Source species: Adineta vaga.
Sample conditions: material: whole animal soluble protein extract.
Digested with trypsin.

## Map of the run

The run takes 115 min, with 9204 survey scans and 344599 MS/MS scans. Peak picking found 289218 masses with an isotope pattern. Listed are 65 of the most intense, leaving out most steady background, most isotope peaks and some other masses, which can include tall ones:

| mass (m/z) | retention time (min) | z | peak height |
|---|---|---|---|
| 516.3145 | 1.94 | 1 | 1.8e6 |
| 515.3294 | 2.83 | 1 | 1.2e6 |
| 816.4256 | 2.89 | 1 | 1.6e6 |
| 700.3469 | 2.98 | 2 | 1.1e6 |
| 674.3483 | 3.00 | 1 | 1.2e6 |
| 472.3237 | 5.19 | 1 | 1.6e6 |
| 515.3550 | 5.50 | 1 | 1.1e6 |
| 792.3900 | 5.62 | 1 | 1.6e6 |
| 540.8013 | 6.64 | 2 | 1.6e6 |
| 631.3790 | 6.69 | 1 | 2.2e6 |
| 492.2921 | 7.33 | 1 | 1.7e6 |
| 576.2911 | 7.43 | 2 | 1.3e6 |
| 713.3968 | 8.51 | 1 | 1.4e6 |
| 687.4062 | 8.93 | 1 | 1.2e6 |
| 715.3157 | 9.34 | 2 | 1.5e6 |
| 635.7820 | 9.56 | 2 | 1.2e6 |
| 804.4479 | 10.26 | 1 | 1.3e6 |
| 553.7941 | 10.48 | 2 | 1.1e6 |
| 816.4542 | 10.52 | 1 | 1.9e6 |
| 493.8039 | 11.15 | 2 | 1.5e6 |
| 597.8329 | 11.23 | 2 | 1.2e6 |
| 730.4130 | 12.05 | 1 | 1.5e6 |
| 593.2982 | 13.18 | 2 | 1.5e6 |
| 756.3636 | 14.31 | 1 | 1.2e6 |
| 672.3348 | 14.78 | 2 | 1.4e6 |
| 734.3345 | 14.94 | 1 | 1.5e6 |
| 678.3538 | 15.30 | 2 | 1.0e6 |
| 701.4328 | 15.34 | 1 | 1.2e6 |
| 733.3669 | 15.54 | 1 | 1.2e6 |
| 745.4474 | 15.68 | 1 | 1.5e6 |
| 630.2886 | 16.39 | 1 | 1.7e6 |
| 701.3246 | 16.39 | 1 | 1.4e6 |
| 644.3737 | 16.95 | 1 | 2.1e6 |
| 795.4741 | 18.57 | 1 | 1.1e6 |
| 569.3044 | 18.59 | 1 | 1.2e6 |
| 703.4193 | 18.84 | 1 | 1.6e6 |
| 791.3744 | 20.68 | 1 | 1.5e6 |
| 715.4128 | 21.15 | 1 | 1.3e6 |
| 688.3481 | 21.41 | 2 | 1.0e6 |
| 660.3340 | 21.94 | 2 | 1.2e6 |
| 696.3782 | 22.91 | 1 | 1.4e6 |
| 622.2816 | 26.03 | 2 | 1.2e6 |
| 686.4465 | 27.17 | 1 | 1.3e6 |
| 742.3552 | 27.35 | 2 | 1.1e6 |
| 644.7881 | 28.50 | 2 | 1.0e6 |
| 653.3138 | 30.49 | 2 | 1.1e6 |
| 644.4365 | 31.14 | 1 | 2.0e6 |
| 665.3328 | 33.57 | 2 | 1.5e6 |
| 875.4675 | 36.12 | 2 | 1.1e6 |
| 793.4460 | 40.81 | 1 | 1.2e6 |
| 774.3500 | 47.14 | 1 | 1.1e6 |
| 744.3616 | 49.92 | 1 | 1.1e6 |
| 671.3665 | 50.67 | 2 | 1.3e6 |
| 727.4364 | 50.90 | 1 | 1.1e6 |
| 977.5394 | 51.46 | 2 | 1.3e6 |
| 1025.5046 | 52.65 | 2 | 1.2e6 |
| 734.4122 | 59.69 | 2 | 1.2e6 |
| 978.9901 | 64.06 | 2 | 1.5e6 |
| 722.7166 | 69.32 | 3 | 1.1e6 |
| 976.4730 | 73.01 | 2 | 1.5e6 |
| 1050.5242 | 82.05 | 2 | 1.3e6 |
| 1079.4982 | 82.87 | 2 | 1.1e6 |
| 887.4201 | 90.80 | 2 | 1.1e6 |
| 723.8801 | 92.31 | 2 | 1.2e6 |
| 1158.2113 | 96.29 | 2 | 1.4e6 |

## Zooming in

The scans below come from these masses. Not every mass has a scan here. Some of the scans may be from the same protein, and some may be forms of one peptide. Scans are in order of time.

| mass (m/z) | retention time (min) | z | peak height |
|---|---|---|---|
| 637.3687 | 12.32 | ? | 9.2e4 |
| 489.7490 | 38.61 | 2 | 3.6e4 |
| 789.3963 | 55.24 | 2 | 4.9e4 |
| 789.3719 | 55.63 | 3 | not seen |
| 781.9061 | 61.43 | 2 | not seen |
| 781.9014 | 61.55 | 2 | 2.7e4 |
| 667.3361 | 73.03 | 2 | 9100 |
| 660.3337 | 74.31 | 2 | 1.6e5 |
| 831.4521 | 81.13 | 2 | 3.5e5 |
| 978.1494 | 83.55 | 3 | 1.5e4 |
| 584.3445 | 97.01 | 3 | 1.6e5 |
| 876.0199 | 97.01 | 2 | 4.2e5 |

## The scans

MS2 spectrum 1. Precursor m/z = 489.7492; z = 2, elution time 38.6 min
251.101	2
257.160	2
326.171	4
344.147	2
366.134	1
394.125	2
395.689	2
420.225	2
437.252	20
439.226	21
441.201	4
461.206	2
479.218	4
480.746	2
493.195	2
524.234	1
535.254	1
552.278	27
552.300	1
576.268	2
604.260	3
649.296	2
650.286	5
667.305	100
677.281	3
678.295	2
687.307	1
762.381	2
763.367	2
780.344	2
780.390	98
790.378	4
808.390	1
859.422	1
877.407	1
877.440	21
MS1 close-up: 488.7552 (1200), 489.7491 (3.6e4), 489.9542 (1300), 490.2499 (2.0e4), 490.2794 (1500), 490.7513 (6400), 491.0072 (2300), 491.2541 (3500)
Peak assignments: 667.305 y5 | 780.390 y6 | 552.278 y4 | 439.226 y7^2 | 877.440 y7 | 437.252 y3 | 326.171 internal PLD | 441.201 internal PLDD | 604.260 internal PLDDY | 649.296 y5-H2O | 420.225 y3-NH3 | 344.147 internal LDD | 394.125 internal DDY | 480.746 precursor-H2O^2 | 493.195 internal DDYV | 763.367 y6-NH3 | 257.160 y2-NH3 | 762.381 y6-H2O | 535.254 y4-NH3 | 524.234 b5-H2O
Best candidate: TPLDDYVR (very strong)

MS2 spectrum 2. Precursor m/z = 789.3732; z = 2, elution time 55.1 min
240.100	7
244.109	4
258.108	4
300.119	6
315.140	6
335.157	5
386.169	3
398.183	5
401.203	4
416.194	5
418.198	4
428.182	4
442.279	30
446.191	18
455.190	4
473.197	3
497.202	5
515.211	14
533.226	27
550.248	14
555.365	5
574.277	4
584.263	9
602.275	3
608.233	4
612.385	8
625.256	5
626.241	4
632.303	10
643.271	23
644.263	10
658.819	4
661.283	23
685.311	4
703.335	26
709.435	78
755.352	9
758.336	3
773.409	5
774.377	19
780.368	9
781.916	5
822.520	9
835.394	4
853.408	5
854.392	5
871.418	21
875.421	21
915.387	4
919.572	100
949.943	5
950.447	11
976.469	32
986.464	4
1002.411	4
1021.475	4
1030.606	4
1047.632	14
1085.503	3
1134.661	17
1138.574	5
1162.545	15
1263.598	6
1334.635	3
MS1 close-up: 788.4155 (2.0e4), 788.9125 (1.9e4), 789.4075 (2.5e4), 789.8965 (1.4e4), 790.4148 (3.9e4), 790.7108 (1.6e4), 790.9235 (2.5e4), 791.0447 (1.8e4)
Peak assignments: 533.226 y4 | 703.335 y6 | 875.421 b8 | 774.377 y7 | 632.303 y5 | 780.368 precursor-H2O^2 | 418.198 y3 | 244.109 b2 | 658.819 y12-H2O^2 | 1334.635 y12
Best candidate: GWTTWTAAAVDNER (strong); GWTTWATAAVDNER (very weak)

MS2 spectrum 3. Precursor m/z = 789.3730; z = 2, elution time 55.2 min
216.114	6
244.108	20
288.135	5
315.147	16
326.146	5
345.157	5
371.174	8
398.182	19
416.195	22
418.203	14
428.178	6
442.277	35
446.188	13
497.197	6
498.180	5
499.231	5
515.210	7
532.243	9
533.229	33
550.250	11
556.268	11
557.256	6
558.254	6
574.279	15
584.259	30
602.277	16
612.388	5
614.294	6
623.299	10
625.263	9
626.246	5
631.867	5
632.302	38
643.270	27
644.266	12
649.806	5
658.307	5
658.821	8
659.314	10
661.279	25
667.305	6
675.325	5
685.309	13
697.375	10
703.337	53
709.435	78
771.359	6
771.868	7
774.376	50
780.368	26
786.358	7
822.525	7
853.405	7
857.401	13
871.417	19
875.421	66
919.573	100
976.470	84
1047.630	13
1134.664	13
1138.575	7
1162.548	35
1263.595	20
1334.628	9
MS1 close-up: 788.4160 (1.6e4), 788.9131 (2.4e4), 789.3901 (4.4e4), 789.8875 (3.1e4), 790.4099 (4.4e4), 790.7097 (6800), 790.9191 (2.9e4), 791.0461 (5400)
Same precursor as scan 2 and at about the same time. Recurring here: scan 2's b2, b8, y3, y4, y5, y6, y7 and y12.
Peak assignments: 875.421 b8 | 703.337 y6 | 774.376 y7 | 632.302 y5 | 533.229 y4 | 780.368 precursor-H2O^2 | 244.108 b2 | 418.203 y3 | 857.401 b8-H2O | 659.314 y12-NH3^2 | 1334.628 y12 | 658.821 y12-H2O^2 | 786.358 b7-H2O | 614.294 y5-H2O | 558.254 y10-NH3^2 | 216.114 a2 | 345.157 b3
Best candidate: GWTTWTAAAVDNER (moderate); GWTTWATAAVDNER (very weak)

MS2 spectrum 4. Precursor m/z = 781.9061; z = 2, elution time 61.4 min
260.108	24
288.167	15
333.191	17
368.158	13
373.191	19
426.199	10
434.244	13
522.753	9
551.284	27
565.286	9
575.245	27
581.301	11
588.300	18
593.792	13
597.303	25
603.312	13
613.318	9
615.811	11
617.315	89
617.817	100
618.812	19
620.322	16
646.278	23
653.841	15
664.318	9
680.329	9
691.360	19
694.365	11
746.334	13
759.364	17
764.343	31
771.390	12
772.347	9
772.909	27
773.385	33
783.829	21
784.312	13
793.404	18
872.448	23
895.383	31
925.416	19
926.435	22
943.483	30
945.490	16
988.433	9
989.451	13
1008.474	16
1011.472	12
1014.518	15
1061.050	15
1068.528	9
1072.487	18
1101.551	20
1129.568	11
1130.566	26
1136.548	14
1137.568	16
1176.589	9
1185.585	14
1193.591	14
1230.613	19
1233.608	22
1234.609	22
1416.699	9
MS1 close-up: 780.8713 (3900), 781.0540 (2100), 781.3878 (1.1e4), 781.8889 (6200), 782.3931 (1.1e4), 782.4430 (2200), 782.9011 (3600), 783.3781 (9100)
Peak assignments: 773.385 precursor-NH3^2 | 943.483 b9 | 772.909 precursor-H2O^2 | 575.245 b5 | 646.278 b6 | 872.448 b8 | 691.360 y5 | 1230.613 b11 | 333.191 y2 | 759.364 b7 | 620.322 y4 | 434.244 y3 | 615.811 b11^2 | 1129.568 b10 | 1416.699 b12 | 565.286 b10^2
Best candidate: SRSEDALIAWTWK (very strong)

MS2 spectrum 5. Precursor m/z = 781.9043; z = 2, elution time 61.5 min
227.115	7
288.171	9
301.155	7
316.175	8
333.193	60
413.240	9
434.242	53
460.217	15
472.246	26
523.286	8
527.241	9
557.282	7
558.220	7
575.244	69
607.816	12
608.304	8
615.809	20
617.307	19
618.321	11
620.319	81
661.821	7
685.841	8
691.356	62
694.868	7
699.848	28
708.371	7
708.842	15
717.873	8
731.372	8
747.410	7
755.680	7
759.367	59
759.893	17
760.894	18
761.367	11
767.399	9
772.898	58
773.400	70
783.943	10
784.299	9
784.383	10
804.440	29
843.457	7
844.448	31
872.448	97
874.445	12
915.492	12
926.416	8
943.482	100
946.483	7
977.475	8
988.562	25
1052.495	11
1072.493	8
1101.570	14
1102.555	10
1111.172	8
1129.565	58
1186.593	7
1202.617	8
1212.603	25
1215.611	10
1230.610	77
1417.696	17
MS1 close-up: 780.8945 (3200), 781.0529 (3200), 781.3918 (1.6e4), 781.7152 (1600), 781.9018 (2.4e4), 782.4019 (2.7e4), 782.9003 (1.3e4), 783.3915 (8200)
Same precursor as scan 4 and at about the same time. The peaks in common include scan 4's b9, b10, b11, b11^2, y2, y3, y4 and y5.
Peak assignments: 943.482 b9 | 872.448 b8 | 620.319 y4 | 1230.610 b11 | 773.400 precursor-H2O^2 isotope | 575.244 b5 | 691.356 y5 | 333.193 y2 | 759.367 b7 | 1129.565 b10 | 772.898 precursor-H2O^2 | 434.242 y3 | 844.448 a8 | 804.440 y6 | 699.848 b12-H2O^2 | 472.246 b9^2 | 988.562 y8 | 1212.603 b11-H2O | 615.809 b11^2 | 460.217 b4 | 708.842 b12^2 | 1101.570 a10 | 915.492 a9 | 607.816 y10-H2O^2 | 1215.611 y10-NH3 | 413.240 internal DALI | 731.372 a7 | 1202.617 a11 | 608.304 y10-NH3^2 | 227.115 b2-NH3 | 558.220 b5-NH3
Best candidate: SRSEDALIAWTWK (very strong)

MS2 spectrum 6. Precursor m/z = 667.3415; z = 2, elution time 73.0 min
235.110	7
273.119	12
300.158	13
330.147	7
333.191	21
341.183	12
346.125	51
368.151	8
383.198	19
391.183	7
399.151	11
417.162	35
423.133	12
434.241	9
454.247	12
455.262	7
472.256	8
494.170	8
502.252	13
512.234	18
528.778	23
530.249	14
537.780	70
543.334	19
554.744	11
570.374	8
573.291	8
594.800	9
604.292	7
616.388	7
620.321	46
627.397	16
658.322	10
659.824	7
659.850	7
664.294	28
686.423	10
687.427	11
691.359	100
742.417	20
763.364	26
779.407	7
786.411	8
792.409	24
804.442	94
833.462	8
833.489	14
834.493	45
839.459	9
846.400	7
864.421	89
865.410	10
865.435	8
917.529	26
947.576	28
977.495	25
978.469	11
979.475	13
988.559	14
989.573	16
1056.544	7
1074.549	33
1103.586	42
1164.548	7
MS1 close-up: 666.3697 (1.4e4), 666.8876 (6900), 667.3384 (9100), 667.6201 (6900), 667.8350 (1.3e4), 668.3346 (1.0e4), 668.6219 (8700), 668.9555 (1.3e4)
Relative to scan 5, the neutral mass is about 229.13 Da lighter. The peaks in common include scan 5's y2, y3, y4, y5, y6 and y8. Shifted by that mass: scan 5's b5 to 346.125 (b3 here), b7 to 530.249 (b5 here).
Peak assignments: 691.359 y5 | 804.442 y6 | 346.125 b3 | 620.321 y4 | 1103.586 y9 | 417.162 b4 | 917.529 y7 | 333.191 y2 | 512.234 b5-H2O | 530.249 b5 | 988.559 y8 | 300.158 internal DAL | 502.252 a5 | 399.151 b4-H2O | 434.241 y3 | 472.256 internal IAWT
Best candidate: SE[Methyl]DALIAWTWK (strong)

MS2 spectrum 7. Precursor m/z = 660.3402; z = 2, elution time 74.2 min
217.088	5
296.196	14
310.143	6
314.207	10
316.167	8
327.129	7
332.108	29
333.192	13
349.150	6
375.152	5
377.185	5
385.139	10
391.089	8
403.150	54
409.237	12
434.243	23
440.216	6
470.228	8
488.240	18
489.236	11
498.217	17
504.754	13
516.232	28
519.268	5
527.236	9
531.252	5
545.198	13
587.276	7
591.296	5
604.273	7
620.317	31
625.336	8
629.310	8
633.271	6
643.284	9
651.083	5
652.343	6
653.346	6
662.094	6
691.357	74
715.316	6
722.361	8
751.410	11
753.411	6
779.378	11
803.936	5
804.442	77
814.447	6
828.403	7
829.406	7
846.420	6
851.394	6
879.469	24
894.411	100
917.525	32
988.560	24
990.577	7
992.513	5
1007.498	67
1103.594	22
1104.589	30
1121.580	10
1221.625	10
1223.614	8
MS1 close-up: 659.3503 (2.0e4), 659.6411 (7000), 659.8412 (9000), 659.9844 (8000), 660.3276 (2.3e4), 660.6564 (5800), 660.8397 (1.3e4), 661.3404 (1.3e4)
Against scan 6, this peptide measures about 14.00 Da lighter. Shared peaks include scan 6's y2, y3, y4, y5, y6, y7, y8 and y9. Shifted by that mass: scan 6's b4 to 403.150.
Peak assignments: 804.442 y6 | 691.357 y5 | 403.150 b4 | 917.525 y7 | 620.317 y4 | 1104.589 y9 isotope | 332.108 b3 | 516.232 b5 | 988.560 y8 | 434.243 y3 | 1103.594 y9 | 498.217 b5-H2O | 333.192 y2 | 385.139 b4-H2O | 316.167 y2-NH3 | 629.310 b6 | 375.152 a4
Best candidate: SEDALIAWTWK (very strong)

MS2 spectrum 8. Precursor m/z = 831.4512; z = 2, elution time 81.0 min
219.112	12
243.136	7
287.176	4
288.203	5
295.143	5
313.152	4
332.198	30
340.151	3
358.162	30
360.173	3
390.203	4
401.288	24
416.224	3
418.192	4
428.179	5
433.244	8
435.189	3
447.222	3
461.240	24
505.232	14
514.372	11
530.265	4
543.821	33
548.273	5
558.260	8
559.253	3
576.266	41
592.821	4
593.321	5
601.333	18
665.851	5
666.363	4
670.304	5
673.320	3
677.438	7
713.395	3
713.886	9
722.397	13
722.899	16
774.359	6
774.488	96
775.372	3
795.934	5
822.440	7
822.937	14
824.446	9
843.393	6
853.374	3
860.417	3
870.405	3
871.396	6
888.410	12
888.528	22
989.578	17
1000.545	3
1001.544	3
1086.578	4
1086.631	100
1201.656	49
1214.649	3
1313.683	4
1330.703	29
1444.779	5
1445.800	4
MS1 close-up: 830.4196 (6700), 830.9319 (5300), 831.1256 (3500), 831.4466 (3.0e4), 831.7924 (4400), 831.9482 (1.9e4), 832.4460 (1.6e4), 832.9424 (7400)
Peak assignments: -
Best candidate: no confident match

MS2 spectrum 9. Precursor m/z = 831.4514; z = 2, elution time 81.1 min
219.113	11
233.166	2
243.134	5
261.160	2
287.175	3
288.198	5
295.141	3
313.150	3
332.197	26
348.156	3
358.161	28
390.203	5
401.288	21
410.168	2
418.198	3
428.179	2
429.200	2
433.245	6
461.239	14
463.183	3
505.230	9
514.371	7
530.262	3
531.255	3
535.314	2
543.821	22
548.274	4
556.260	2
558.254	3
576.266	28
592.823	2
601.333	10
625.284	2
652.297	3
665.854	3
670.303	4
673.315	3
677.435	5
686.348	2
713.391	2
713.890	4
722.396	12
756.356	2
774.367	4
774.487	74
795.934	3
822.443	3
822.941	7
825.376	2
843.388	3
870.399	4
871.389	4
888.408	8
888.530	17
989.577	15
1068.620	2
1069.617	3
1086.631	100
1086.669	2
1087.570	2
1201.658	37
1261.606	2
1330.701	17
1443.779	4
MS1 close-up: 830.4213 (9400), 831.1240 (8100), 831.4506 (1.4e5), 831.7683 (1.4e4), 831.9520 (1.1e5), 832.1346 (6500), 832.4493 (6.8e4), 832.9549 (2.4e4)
Peak assignments: -
Best candidate: not identified

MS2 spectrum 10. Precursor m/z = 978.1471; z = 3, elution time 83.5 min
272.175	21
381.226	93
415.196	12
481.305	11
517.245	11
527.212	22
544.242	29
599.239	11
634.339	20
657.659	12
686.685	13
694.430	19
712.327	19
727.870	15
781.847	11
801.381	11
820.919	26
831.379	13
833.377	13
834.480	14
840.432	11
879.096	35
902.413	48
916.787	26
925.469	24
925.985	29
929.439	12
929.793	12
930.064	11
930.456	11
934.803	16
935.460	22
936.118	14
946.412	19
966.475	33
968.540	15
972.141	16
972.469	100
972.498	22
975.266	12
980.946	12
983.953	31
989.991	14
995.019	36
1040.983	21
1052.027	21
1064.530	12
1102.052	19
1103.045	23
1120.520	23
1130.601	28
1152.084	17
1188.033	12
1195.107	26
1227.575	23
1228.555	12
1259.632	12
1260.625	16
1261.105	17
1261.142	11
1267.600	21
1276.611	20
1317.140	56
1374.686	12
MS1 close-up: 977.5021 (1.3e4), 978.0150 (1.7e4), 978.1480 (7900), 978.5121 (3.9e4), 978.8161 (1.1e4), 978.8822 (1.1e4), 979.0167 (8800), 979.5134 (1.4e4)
Peak assignments: 972.469 precursor-NH3^3 | 381.226 y3 | 1317.140 y21^2 | 544.242 b4 | 1195.107 y19^2 | 1267.600 b20-H2O^2 | 272.175 a2 | 1276.611 b20^2 | 972.141 precursor-H2O^3 | 1259.632 y20^2 | 415.196 b3
Best candidate: WLDETVTDHPIWWHYLC[Carbamidomethyl]ISVPHK (weak)

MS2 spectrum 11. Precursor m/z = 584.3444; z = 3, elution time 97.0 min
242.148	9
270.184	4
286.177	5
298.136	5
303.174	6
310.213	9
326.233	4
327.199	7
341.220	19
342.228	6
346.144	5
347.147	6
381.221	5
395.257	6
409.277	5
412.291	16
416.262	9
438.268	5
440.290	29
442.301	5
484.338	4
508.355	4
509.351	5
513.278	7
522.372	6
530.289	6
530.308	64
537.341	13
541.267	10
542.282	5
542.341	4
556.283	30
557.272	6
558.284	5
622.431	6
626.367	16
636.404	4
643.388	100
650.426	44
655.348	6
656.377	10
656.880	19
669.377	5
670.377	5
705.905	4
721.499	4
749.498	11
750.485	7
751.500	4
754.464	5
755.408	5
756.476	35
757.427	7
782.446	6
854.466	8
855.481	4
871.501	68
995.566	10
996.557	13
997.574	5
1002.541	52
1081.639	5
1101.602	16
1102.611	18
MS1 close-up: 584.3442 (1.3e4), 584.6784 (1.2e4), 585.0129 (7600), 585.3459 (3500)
Peak assignments: 643.388 y5 | 871.501 y7 | 530.308 y4 | 1002.541 y8 | 650.426 b7 | 756.476 y6 | 556.283 internal PIVMD | 440.290 b5 | 341.220 b4 | 1102.611 y9 isotope | 412.291 a5 | 1101.602 y9 | 626.367 y5-NH3 | 537.341 b6 | 749.498 b8 | 656.377 y11^2 | 995.566 b10 | 416.262 y3 | 310.213 internal VPI | 854.466 y7-NH3 | 513.278 y4-NH3 | 622.431 a7 | 303.174 y2 | 346.144 internal VMD | 270.184 b3 | 705.905 y12^2 | 721.499 a8
Best candidate: VIGAVPIVMDILNLQR (very strong)

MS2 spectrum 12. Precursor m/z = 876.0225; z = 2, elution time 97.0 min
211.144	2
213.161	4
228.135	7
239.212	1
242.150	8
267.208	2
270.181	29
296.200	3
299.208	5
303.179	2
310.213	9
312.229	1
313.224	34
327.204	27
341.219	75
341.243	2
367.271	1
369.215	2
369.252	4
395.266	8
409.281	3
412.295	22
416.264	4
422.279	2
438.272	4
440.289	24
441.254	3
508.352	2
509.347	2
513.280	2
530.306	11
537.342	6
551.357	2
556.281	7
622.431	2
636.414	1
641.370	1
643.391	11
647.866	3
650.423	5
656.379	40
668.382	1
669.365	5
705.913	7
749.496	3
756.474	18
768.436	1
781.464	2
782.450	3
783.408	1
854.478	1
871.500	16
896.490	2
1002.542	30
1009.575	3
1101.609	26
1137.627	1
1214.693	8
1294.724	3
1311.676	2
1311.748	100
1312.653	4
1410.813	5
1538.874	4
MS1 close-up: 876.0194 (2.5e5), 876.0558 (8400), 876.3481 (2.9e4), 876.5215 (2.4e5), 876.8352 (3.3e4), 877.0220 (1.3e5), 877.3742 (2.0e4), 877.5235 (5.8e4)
Same neutral mass as scan 11, in a different charge state and at about the same time. Shared peaks include that scan's y4, y5, y6, y7, y8, y9, y11^2 and y12^2.
Peak assignments: 1311.748 y11 | 341.219 b4 | 656.379 y11^2 | 313.224 a4 | 1002.542 y8 | 270.181 b3 | 1101.609 y9 | 440.289 b5 | 412.295 a5 | 756.474 y6 | 871.500 y7 | 643.391 y5 | 530.306 y4 | 310.213 internal VPI | 1214.693 y10 | 242.150 internal LQ | 556.281 internal PIVMD | 228.135 internal LN | 705.913 y12^2 | 537.342 b6 | 650.423 b7 | 669.365 internal PIVMDI | 1410.813 y12 | 213.161 b2 | 416.264 y3 | 1538.874 y14 | 1294.724 y11-NH3 | 749.496 b8 | 409.281 internal VPIV | 647.866 y11-NH3^2 | 441.254 internal PIVM | 303.179 y2 | 509.347 a6 | 422.279 b5-H2O | 211.144 internal PI | 622.431 a7 | 513.280 y4-NH3 | 854.478 y7-NH3
Best candidate: VIGAVPIVMDILNLQR (very strong)

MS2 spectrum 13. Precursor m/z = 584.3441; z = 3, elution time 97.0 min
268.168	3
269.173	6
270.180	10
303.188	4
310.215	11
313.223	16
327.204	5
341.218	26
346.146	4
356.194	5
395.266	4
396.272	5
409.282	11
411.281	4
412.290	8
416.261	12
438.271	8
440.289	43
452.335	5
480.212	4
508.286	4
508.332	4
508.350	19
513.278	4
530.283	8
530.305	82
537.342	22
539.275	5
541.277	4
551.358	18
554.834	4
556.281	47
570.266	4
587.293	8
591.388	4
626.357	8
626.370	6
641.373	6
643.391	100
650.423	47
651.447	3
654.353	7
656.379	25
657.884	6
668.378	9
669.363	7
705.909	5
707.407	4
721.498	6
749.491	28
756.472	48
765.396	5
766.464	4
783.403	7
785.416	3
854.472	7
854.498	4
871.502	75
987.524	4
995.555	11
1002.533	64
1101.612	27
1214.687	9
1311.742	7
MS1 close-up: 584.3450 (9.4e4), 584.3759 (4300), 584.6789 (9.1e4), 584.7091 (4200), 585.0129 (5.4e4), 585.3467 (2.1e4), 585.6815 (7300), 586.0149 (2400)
The same precursor as scan 11 and at about the same time. The peaks in common include that scan's y4, y5, y6, y7, y8, y9, y11^2 and y12^2.
Peak assignments: 643.391 y5 | 530.305 y4 | 871.502 y7 | 1002.533 y8 | 756.472 y6 | 650.423 b7 | 556.281 internal PIVMD | 440.289 b5 | 749.491 b8 | 1101.612 y9 | 341.218 b4 | 656.379 y11^2 | 537.342 b6 | 313.223 a4 | 416.261 y3 | 995.555 b10 | 409.282 internal VPIV | 270.180 b3 | 1214.687 y10 | 626.357 y5-NH3 | 412.290 a5 | 1311.742 y11 | 669.363 internal PIVMDI | 854.472 y7-NH3 | 721.498 a8 | 705.909 y12^2 | 356.194 internal NLQ | 513.278 y4-NH3
Best candidate: VIGAVPIVMDILNLQR (very strong)

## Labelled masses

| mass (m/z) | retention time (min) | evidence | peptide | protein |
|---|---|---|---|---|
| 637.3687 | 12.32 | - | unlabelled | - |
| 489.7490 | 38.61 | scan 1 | TPLDDYVR | Autocrine proliferation repressor A-like (A0A816BJA7) |
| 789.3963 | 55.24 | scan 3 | GWTTWTAAAVDNER (uncertain) | Autocrine proliferation repressor A-like (A0A816BJA7), if the peptide is right |
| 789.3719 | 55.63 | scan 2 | GWTTWTAAAVDNER | Autocrine proliferation repressor A-like (A0A816BJA7) |
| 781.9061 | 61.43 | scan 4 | SRSEDALIAWTWK | Autocrine proliferation repressor A-like (A0A816BJA7) |
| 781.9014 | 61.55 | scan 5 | SRSEDALIAWTWK | Autocrine proliferation repressor A-like (A0A816BJA7) |
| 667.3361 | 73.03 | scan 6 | SE[Methyl]DALIAWTWK | Autocrine proliferation repressor A-like (A0A816BJA7) |
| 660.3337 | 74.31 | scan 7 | SEDALIAWTWK | Autocrine proliferation repressor A-like (A0A816BJA7) |
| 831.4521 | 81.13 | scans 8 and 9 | unlabelled | - |
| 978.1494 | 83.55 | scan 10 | WLDETVTDHPIWWHYLC[Carbamidomethyl]ISVPHK (uncertain) | a variant or close relative of Autocrine proliferation repressor A-like (A0A816BJA7), if the peptide is right |
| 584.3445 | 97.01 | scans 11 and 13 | VIGAVPIVMDILNLQR | Autocrine proliferation repressor A-like (A0A816BJA7) |
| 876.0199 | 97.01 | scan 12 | VIGAVPIVMDILNLQR | Autocrine proliferation repressor A-like (A0A816BJA7) |

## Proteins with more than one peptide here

- Scans 1, 2, 4, 5, 6, 7, 11, 12 and 13: 5 peptides of Autocrine proliferation repressor A-like (EDS130_LOCUS13490, A0A816BJA7, Adineta ricciae). These scans cover residues 24-31, 147-159 and 211-240 of its 499 residues. Scans 3 and 10 may belong here too.